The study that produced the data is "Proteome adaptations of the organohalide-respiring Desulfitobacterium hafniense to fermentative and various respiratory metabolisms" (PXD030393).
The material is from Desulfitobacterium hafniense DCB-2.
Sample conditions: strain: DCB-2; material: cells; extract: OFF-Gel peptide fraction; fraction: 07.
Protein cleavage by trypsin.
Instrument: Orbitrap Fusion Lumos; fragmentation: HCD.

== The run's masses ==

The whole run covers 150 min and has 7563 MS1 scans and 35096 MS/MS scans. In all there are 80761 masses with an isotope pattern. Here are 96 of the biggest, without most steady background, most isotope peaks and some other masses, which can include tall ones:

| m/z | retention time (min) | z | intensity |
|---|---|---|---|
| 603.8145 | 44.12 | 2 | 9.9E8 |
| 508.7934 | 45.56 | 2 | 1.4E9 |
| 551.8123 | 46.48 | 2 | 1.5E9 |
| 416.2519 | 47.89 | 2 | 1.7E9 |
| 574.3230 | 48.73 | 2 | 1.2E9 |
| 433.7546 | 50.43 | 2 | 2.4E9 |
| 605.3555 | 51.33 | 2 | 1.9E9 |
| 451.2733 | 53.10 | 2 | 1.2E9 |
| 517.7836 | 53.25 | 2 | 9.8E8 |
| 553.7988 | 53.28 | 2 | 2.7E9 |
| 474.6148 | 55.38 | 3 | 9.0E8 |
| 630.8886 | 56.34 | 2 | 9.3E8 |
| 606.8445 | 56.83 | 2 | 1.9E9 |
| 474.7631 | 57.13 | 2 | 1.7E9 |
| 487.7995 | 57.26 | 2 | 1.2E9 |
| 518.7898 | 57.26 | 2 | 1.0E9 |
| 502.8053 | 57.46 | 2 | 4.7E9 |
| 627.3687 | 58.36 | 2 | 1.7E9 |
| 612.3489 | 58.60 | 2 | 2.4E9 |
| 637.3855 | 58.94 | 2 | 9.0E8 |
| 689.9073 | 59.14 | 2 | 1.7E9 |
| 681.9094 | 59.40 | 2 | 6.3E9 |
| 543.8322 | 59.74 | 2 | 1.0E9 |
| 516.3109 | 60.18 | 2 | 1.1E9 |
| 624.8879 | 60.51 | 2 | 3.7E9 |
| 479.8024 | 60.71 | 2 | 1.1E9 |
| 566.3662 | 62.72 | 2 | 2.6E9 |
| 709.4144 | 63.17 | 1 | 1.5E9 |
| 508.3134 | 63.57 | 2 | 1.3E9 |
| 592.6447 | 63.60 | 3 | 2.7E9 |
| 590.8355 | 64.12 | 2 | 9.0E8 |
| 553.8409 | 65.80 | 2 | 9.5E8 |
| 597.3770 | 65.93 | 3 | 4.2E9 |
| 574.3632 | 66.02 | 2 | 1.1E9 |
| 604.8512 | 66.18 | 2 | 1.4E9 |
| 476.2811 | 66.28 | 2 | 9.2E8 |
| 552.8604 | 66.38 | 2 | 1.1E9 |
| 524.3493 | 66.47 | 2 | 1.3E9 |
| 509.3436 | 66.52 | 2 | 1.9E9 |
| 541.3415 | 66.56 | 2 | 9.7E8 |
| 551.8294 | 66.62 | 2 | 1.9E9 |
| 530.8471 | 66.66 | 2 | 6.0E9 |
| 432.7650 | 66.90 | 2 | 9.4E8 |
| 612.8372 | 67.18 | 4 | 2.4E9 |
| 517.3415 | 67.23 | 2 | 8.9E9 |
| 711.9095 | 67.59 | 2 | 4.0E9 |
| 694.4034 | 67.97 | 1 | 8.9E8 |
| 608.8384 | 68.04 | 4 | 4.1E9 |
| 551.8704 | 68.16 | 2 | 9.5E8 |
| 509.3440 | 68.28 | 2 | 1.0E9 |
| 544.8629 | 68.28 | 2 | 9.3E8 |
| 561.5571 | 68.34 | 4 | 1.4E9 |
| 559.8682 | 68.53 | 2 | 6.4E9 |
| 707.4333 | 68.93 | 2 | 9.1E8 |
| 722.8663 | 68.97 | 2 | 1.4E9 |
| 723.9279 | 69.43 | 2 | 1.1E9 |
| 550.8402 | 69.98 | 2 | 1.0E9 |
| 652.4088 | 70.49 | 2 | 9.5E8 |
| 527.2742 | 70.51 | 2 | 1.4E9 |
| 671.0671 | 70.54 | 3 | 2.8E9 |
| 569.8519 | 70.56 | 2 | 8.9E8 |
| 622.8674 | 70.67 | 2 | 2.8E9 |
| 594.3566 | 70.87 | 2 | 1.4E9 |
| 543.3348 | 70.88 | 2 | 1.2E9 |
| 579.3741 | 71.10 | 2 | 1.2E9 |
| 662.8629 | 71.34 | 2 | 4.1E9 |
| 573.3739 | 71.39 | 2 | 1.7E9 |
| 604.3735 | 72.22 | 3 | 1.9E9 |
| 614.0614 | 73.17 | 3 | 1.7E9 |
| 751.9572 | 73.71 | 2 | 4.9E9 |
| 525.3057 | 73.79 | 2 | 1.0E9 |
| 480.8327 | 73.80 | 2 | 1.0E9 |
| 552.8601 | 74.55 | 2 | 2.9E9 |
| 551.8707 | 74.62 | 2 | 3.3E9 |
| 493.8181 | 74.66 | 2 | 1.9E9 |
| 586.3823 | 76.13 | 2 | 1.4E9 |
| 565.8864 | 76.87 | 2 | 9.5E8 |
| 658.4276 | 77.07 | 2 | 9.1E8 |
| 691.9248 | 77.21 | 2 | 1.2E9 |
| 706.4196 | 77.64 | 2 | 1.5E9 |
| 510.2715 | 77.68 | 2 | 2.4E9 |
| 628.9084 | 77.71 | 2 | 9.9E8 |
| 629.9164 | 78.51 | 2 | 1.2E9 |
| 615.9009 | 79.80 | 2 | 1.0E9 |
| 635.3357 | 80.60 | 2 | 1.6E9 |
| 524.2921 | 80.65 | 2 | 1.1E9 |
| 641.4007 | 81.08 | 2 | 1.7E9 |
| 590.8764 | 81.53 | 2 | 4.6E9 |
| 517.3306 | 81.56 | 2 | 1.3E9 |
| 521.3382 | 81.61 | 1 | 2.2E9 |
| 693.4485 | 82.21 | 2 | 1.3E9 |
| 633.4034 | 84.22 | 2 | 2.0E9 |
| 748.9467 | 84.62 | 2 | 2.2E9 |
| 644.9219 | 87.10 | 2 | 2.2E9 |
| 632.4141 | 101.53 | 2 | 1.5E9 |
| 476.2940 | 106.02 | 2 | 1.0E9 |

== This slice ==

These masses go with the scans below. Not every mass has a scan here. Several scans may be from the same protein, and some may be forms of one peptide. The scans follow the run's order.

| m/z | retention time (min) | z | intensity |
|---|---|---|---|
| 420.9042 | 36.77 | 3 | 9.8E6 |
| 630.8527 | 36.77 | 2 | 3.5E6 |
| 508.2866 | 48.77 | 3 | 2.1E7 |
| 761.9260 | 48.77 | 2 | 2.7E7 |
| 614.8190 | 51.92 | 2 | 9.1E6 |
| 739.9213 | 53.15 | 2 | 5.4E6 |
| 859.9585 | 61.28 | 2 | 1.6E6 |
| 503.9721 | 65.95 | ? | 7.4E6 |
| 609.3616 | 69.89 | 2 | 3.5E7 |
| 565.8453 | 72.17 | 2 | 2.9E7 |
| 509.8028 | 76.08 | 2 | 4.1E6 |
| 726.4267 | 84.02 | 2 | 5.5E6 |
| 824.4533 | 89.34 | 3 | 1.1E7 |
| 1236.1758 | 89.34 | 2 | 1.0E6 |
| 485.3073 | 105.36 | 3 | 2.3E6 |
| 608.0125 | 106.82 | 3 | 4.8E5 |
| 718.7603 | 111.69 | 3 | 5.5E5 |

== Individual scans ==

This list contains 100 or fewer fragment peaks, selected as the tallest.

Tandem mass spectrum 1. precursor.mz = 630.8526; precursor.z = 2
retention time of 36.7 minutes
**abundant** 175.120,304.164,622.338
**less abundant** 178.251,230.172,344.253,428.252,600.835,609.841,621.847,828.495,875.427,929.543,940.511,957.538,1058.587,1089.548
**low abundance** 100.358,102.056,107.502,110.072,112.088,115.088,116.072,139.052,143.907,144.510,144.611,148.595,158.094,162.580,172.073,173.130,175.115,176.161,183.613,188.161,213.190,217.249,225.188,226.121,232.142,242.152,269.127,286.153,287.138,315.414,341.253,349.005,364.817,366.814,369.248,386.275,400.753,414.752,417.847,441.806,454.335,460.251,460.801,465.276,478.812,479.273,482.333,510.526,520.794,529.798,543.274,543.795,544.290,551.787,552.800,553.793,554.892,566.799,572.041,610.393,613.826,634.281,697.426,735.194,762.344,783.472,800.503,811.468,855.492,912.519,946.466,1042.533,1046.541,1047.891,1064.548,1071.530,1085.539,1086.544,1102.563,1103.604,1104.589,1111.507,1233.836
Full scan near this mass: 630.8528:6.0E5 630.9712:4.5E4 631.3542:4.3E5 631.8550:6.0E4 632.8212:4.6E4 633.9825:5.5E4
What it could be:
1. [TMT6plex]-RLQSNEER	98%
Protein: Arginine--tRNA ligase (argS, B8FZ89)
Annotation: immonium E (102.056), immonium R-NH3 (112.088), y1-NH3 (158.094), y1 (175.120), whole tag (230.172), internal-LQ (242.152), y2-H2O (286.153), y2-NH3 (287.138), y2 (304.164), b1 (386.275), b5(2+) (414.752), b6(2+) (479.273), b2-NH3 (482.333), b7(2+) (543.795), b3-NH3 (610.393), precursor-H2O(2+) (621.847), precursor-NH3(2+) (622.338), y5 (634.281), b4-NH3 (697.426), y6 (762.344), a5 (800.503), b5-NH3 (811.468), b5 (828.495), y7 (875.427), a6 (929.543), b6-NH3 (940.511), b6 (957.538)

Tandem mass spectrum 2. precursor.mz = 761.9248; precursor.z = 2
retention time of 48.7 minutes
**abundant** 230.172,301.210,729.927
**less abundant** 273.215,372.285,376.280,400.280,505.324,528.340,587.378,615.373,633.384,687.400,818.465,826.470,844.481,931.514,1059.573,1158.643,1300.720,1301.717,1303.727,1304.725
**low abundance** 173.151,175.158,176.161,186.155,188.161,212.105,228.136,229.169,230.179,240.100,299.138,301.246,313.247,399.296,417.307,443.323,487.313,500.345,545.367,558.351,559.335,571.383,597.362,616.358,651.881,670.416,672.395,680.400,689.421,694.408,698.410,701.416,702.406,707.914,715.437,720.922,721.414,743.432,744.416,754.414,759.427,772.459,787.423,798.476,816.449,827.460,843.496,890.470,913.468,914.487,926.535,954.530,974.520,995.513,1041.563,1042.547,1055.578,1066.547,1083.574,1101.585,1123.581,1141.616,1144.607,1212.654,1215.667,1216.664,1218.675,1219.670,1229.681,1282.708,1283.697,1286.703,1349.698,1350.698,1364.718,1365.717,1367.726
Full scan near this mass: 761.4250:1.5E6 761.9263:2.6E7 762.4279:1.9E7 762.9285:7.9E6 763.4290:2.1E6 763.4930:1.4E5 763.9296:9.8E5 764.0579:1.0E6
What it could be:
1. [TMT6plex]-AVQSM[Oxidation]QQEK[TMT6plex]	99%
Protein: Methyl-accepting chemotaxis sensory transducer with Cache sensor (Dhaf_3311, B8G2H9)
Annotation: whole tag (230.172), a1 (273.215), b1 (301.210), a2 (372.285), y1 (376.280), b2 (400.280), y2-H2O (487.313), a3 (500.345), y2 (505.324), b3 (528.340), a4 (587.378), b4-H2O (597.362), b4 (615.373), y3-NH3 (616.358), y3 (633.384), b5-CH4SO (698.410), precursor-CH4SO(2+) (729.927), y4-H2O (743.432), y4-NH3 (744.416), b6-CH4SO (826.470), y5-CH4SO (844.481), b6 (890.470), y6-CH4SO (931.514), b7-CH4SO (954.530), y6 (995.513), y7-CH4SO (1059.573), b8-CH4SO (1083.574), y7 (1123.581), y8-CH4SO (1158.643)

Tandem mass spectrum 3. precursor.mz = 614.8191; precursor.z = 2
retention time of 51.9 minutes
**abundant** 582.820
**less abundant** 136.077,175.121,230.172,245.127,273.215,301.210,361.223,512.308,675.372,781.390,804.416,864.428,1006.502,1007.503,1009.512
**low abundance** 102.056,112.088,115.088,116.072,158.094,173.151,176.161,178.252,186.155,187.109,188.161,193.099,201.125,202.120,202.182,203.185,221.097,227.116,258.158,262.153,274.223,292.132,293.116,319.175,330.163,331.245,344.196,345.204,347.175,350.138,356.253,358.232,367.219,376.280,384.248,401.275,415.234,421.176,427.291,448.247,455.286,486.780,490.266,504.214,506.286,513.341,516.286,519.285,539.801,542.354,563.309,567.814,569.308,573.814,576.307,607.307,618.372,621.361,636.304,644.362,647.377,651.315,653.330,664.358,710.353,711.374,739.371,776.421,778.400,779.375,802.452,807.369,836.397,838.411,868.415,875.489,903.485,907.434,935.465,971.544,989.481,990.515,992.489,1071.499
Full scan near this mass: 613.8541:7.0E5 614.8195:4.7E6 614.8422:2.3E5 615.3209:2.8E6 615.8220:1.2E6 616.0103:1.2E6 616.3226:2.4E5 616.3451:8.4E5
What it could be:
1. [TMT6plex]-AM[Oxidation]AGYEVSR	99%
Protein: Arginine--tRNA ligase (argS, B8FZ89)
Annotation: immonium E (102.056), immonium R-NH3 (112.088), immonium Y (136.077), y1-NH3 (158.094), y1 (175.121), whole tag (230.172), y2-NH3 (245.127), y2 (262.153), a1 (273.215), internal-AGY (292.132), b1 (301.210), y3-NH3 (344.196), internal-GYE (350.138), y3 (361.223), b2-CH4SO (384.248), internal-AGYE (421.176), b2 (448.247), b3-CH4SO (455.286), y4 (490.266), b4-CH4SO (512.308), b3 (519.285), b4 (576.307), precursor-CH4SO(2+) (582.820), y5-NH3 (636.304), y5 (653.330), b5-CH4SO (675.372), y6 (710.353), a5 (711.374), b5 (739.371), y7 (781.390), b6-CH4SO (804.416), y8-CH4SO (864.428), b6 (868.415), b7-CH4SO (903.485), b8-CH4SO (990.515)

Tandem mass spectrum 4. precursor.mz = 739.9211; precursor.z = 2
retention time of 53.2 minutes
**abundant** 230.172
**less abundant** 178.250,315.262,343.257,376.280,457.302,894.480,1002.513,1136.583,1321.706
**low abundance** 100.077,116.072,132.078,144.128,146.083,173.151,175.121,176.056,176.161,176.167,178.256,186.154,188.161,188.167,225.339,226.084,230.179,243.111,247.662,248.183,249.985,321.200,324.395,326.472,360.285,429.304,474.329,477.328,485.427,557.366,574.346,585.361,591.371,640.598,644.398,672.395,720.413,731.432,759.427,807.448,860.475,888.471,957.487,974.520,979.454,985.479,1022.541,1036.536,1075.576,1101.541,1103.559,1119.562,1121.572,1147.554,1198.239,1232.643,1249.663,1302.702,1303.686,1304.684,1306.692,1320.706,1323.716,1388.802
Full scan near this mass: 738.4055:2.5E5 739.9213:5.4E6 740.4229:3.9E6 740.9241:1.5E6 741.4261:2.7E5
What it could be:
1. [TMT6plex]-INQSSENTK[TMT6plex]	99%
Protein: Methyl-accepting chemotaxis sensory transducer with Cache sensor (Dhaf_3311, B8G2H9)
Annotation: whole tag (230.172), a1 (315.262), b1 (343.257), y1 (376.280), a2 (429.304), b2 (457.302), y2 (477.328), a3 (557.366), y3-NH3 (574.346), b3 (585.361), y3 (591.371), a4 (644.398), b4 (672.395), y4 (720.413), a5 (731.432), b5 (759.427), y5 (807.448), a6 (860.475), b6 (888.471), y6 (894.480), a7 (974.520), b7-NH3 (985.479), b7 (1002.513), y7 (1022.541), b8 (1103.559), y8-NH3 (1119.562), y8 (1136.583)

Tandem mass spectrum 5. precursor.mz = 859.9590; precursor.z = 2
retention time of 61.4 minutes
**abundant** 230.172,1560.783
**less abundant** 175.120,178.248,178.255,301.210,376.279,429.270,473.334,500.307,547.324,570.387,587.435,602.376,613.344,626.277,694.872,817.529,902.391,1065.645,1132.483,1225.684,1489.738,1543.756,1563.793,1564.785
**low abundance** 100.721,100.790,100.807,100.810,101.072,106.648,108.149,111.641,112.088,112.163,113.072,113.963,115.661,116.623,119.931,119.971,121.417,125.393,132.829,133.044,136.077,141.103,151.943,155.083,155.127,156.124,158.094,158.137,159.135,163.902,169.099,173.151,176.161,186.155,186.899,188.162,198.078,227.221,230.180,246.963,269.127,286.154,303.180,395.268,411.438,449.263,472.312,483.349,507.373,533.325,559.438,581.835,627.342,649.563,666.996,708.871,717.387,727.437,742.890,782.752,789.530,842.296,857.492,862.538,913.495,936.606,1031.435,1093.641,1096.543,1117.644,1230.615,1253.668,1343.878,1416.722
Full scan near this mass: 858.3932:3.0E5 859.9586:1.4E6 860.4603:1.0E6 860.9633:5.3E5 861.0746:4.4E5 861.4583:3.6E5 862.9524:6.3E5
What it could be:
1. [TMT6plex]-K[TMT6plex]TEFEC[Carbamidomethyl]YQR	99%
Protein: Transcriptional regulator, GntR family (Dhaf_0297, B8G0U5)
Annotation: immonium Q (101.072), immonium R-NH3 (112.088), immonium C(cam) (133.044), immonium Y (136.077), y1-NH3 (158.094), y1 (175.120), whole tag (230.172), y2-NH3 (286.154), y2 (303.180), b5(2+) (547.324), a1 (559.438), b1 (587.435), y4 (626.277), b6(2+) (627.342), b7(2+) (708.871), a3 (789.530), b3 (817.529), y6 (902.391), y7 (1031.435), a5 (1065.645), b5 (1093.641), y8 (1132.483), a6 (1225.684), b6 (1253.668)

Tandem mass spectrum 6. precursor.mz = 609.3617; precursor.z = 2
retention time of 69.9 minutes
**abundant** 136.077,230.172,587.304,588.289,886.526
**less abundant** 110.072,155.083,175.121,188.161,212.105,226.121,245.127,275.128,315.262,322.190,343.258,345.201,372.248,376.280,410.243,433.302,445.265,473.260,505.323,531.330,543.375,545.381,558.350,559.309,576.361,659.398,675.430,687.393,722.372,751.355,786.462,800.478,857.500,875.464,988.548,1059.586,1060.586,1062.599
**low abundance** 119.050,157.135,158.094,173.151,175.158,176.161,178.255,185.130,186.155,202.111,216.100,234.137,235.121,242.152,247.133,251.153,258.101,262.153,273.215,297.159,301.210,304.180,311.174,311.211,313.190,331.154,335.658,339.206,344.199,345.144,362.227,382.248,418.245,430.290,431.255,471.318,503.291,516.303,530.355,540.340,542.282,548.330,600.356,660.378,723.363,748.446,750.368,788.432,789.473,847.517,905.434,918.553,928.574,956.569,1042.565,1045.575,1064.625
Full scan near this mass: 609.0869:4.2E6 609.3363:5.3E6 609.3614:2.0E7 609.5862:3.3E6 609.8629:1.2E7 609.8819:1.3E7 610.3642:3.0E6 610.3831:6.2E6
What it could be:
1. [TMT6plex]-ISQELGVSR	99%
Protein: Transcriptional regulator, GntR family (Dhaf_0297, B8G0U5)
Annotation: y1-NH3 (158.094), y1 (175.121), whole tag (230.172), y2-NH3 (245.127), y2 (262.153), a1 (315.262), b1 (343.258), y3-NH3 (344.199), y4 (418.245), b2 (430.290), a3 (530.355), y5 (531.330), b3-H2O (540.340), b3 (558.350), precursor-H2O(2+) (600.356), a4 (659.398), y6 (660.378), b4 (687.393), y7 (788.432), b5 (800.478), b6 (857.500), y8 (875.464), a7 (928.574), b7 (956.569)

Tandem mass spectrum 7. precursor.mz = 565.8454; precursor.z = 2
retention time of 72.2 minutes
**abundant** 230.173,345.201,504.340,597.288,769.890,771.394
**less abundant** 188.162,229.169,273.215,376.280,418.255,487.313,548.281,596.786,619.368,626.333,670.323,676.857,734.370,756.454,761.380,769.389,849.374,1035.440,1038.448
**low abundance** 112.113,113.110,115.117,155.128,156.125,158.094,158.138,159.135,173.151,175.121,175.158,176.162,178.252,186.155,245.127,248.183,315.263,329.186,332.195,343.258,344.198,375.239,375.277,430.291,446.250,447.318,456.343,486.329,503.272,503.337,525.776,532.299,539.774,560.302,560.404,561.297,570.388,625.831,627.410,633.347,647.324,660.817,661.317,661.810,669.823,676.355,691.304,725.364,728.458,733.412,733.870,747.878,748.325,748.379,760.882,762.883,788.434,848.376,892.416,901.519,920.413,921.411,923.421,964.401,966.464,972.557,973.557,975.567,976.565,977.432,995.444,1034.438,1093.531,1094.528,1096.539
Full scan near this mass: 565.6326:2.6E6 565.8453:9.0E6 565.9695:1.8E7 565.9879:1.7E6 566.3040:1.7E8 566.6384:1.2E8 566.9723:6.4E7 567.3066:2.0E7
What it could be:
1. [TMT6plex]-ILNGEISR	90%
Protein: Transcriptional regulator, GntR family (Dhaf_0297, B8G0U5)
Annotation: y1-NH3 (158.094), y1 (175.121), whole tag (230.173), y2-NH3 (245.127), a1 (315.263), b1 (343.258), y3 (375.239), b2 (456.343), b3 (570.388), b4 (627.410), a5 (728.458), b5 (756.454), y7 (788.434)

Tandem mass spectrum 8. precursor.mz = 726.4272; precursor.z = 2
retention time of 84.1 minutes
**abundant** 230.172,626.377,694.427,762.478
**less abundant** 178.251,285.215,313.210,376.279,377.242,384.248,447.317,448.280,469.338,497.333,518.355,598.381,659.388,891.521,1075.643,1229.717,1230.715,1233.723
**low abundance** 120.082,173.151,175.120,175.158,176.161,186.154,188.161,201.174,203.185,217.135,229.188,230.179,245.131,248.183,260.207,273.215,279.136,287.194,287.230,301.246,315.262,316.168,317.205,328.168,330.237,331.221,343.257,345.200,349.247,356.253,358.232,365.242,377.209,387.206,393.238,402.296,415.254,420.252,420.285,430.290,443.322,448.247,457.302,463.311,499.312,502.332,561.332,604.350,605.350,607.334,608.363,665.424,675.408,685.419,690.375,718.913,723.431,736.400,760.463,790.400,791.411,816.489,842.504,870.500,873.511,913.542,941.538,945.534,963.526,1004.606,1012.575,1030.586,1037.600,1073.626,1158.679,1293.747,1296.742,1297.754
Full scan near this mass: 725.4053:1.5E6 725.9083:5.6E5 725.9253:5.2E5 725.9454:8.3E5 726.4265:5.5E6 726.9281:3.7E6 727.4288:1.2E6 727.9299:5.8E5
What it could be:
1. [TMT6plex]-M[Oxidation]ALEPFAAK[TMT6plex]	99%
Protein: Transcriptional regulator, GntR family (Dhaf_0297, B8G0U5)
Annotation: immonium F (120.082), whole tag (230.172), internal-PFA (316.168), y1 (376.279), b1 (377.209), b2-CH4SO (384.248), internal-PFAA (387.206), a2 (420.252), y2-NH3 (430.290), y2 (447.317), b2 (448.247), b3-CH4SO (497.333), y3 (518.355), b3 (561.332), b4-CH4SO (626.377), y4 (665.424), b4 (690.375), precursor-CH4SO(2+) (694.427), b5-CH4SO (723.431), y5 (762.478), b6-CH4SO (870.500), y6-H2O (873.511), y6 (891.521), b7-CH4SO (941.538), y7 (1004.606), b8-CH4SO (1012.575), y8 (1075.643)

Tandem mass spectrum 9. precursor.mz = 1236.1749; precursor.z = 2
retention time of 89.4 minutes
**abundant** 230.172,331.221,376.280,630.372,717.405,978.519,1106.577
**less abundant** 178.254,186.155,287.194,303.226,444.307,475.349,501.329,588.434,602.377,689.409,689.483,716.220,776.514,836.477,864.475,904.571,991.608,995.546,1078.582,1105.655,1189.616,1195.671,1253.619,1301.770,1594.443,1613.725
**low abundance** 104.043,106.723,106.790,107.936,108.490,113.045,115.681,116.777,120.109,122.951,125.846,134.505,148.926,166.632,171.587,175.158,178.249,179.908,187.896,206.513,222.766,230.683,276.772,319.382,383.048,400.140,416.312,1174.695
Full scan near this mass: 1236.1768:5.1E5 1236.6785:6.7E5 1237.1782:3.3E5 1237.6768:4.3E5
What it could be:
1. [TMT6plex]-TLGESFNQM[Oxidation]INSQSTIVK[TMT6plex]	99%
Protein: Methyl-accepting chemotaxis sensory transducer with Cache sensor (Dhaf_3311, B8G2H9)
Annotation: whole tag (230.172), a1 (303.226), b1 (331.221), y1 (376.280), a2 (416.312), b2 (444.307), y2 (475.349), b3 (501.329), y3 (588.434), a4 (602.377), b4 (630.372), a5 (689.409), y4 (689.483), b5 (717.405), y5 (776.514), a6 (836.477), b6 (864.475), y6 (904.571), b7 (978.519), y7 (991.608), a8 (1078.582), y8 (1105.655), b8 (1106.577), b9-CH4SO (1189.616), b9 (1253.619), y10-CH4SO (1301.770)

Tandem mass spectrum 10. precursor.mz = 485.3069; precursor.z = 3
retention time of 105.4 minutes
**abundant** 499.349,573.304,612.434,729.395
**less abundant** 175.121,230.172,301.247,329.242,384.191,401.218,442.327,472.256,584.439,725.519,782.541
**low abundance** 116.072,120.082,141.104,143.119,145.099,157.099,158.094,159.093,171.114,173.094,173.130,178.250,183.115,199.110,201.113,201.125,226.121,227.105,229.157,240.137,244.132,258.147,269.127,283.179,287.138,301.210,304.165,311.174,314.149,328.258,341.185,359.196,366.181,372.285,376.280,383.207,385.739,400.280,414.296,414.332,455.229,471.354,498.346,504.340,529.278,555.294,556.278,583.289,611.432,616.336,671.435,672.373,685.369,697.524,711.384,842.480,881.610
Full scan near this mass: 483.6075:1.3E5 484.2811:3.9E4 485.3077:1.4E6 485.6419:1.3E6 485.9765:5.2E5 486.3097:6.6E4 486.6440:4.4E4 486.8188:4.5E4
What it could be:
1. [TMT6plex]-VLGILGVTAPER	99%
Protein: Arginine--tRNA ligase (argS, B8FZ89)
Annotation: internal-LG-CO (143.119), internal-TA-CO (145.099), internal-GV (157.099), y1-NH3 (158.094), internal-LG (171.114), internal-TA (173.094), internal-VT-CO (173.130), y1 (175.121), internal-VT-H2O (183.115), internal-PE-CO (199.110), y3(2+) (201.113), internal-VT (201.125), internal-PE (227.105), whole tag (230.172), internal-GVT-H2O (240.137), internal-GVT (258.147), y2-NH3 (287.138), a1 (301.247), y2 (304.165), b1 (329.242), y3-H2O (383.207), y3-NH3 (384.191), y3 (401.218), a2 (414.332), b2 (442.327), y4-NH3 (455.229), a3 (471.354), y4 (472.256), b3 (499.349), y5-H2O (555.294), y5-NH3 (556.278), y5 (573.304), a4 (584.439), b4 (612.434), y6 (672.373), a5 (697.524), y7-H2O (711.384), b5 (725.519), y7 (729.395), b6 (782.541), y8 (842.480), b7 (881.610)

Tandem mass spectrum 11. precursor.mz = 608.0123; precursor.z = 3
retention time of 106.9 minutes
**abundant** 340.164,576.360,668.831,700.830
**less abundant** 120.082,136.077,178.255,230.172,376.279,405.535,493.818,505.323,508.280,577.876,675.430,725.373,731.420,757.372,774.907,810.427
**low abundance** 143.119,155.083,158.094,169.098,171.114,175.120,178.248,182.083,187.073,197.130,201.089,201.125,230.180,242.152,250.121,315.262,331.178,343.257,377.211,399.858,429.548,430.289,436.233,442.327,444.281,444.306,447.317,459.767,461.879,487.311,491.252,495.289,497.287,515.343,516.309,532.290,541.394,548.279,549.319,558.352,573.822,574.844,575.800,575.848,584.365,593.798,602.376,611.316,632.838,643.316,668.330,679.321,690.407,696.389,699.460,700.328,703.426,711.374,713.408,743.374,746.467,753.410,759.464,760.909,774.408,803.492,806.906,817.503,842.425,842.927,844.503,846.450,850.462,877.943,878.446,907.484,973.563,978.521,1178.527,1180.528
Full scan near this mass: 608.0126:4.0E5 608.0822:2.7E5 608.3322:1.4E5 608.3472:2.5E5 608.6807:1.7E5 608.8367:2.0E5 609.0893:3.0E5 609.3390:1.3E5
What it could be:
1. [TMT6plex]-ITASEIAGPGFINFR	90%
Protein: Arginine--tRNA ligase (argS, B8FZ89)
Annotation: immonium F (120.082), y1-NH3 (158.094), y1 (175.120), whole tag (230.172), a1 (315.262), b1 (343.257), y6(2+) (377.211), y3 (436.233), b2 (444.306), b3 (515.343), y4-NH3 (532.290), y4 (549.319), b4-H2O (584.365), b4 (602.376), y5 (696.389), a5 (703.426), b5-H2O (713.408), b5 (731.420), y6 (753.410), b6 (844.503), y7 (850.462), y8 (907.484), y9 (978.521)

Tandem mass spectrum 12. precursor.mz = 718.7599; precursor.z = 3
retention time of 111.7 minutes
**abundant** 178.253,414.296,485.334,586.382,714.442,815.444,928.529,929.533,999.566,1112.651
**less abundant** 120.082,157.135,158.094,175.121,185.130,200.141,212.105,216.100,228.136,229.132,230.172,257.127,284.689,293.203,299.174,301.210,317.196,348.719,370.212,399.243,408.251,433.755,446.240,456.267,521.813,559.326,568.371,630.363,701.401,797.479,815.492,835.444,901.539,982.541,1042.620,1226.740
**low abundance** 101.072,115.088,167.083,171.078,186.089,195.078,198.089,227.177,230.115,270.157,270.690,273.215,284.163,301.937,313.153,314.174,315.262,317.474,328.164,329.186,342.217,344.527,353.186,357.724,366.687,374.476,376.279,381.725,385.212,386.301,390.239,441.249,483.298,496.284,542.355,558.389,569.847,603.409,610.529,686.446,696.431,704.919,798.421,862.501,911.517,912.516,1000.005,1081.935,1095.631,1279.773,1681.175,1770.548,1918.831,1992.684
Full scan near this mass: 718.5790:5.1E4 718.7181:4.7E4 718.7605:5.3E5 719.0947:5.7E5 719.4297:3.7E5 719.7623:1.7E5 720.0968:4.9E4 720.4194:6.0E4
What it could be:
1. [TMT6plex]-AIATQTNLLALNAAIEAAR	99%
Protein: Methyl-accepting chemotaxis sensory transducer with Cache sensor (Dhaf_3311, B8G2H9)
Annotation: immonium Q (101.072), internal-IA-CO (157.135), y1-NH3 (158.094), y1 (175.121), internal-IA (185.130), internal-NA (186.089), internal-TN-H2O (198.089), internal-NL-CO (200.141), internal-TQ-H2O (212.105), internal-TN (216.100), internal-LL (227.177), internal-NL (228.136), y2-NH3 (229.132), internal-TQ (230.115), whole tag (230.172), internal-NAA (257.127), a1 (273.215), internal-ALN (299.174), b1 (301.210), internal-AIE (314.174), y3 (317.196), internal-TNL (329.186), internal-ALNA (370.212), internal-AAIE (385.212), a2 (386.301), b2 (414.296), y4 (446.240), b3 (485.334), a4 (558.389), y5 (559.326), b4-H2O (568.371), b4 (586.382), y6 (630.363), a5 (686.446), b5-H2O (696.431), y7 (701.401), b5 (714.442), b6-H2O (797.479), y8-NH3 (798.421), y8 (815.444), b6 (815.492), a7 (901.539), b7-H2O (911.517), b7-NH3 (912.516), y9 (928.529), b7 (929.533), y10-NH3 (982.541), y10 (999.566), b8 (1042.620), y11-NH3 (1095.631), y11 (1112.651), b10 (1226.740)

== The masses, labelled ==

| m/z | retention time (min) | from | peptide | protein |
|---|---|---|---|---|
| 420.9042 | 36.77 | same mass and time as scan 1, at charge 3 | [TMT6plex]-RLQSNEER | argS |
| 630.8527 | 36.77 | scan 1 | [TMT6plex]-RLQSNEER | argS |
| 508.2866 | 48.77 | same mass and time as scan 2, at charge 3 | [TMT6plex]-AVQSM[Oxidation]QQEK[TMT6plex] | Methyl-accepting chemotaxis sensory transducer with Cache sensor (B8G2H9) |
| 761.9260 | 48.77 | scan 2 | [TMT6plex]-AVQSM[Oxidation]QQEK[TMT6plex] | Methyl-accepting chemotaxis sensory transducer with Cache sensor (B8G2H9) |
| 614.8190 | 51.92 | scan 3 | [TMT6plex]-AM[Oxidation]AGYEVSR | argS |
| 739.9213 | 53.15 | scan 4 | [TMT6plex]-INQSSENTK[TMT6plex] | Methyl-accepting chemotaxis sensory transducer with Cache sensor (B8G2H9) |
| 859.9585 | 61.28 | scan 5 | [TMT6plex]-K[TMT6plex]TEFEC[Carbamidomethyl]YQR | Transcriptional regulator, GntR family (B8G0U5) |
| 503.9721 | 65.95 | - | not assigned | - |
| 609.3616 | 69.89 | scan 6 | [TMT6plex]-ISQELGVSR | Transcriptional regulator, GntR family (B8G0U5) |
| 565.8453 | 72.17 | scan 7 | [TMT6plex]-ILNGEISR | Transcriptional regulator, GntR family (B8G0U5) |
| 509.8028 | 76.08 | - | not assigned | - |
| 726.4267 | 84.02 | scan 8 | [TMT6plex]-M[Oxidation]ALEPFAAK[TMT6plex] | Transcriptional regulator, GntR family (B8G0U5) |
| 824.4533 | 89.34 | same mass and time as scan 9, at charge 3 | [TMT6plex]-TLGESFNQM[Oxidation]INSQSTIVK[TMT6plex] | Methyl-accepting chemotaxis sensory transducer with Cache sensor (B8G2H9) |
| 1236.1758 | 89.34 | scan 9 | [TMT6plex]-TLGESFNQM[Oxidation]INSQSTIVK[TMT6plex] | Methyl-accepting chemotaxis sensory transducer with Cache sensor (B8G2H9) |
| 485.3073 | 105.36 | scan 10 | [TMT6plex]-VLGILGVTAPER | argS |
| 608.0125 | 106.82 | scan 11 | [TMT6plex]-ITASEIAGPGFINFR | argS |
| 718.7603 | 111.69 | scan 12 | [TMT6plex]-AIATQTNLLALNAAIEAAR | Methyl-accepting chemotaxis sensory transducer with Cache sensor (B8G2H9) |

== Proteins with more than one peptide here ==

- Scans 1, 3, 10 and 11: 4 peptides of Arginine--tRNA ligase (argS, B8FZ89). These scans cover residues 83-97, 160-168, 472-479 and 549-560 of its 561 residues.
- Scans 2, 4, 9 and 12: 4 peptides of Methyl-accepting chemotaxis sensory transducer with Cache sensor (Dhaf_3311, B8G2H9). These scans cover residues 368-385, 457-465, 515-533 and 576-584 of its 695 residues.
- Scans 5, 6, 7 and 8: 4 peptides of Transcriptional regulator, GntR family (Dhaf_0297, B8G0U5). These scans cover residues 22-29, 38-46, 87-95 and 164-172 of its 220 residues.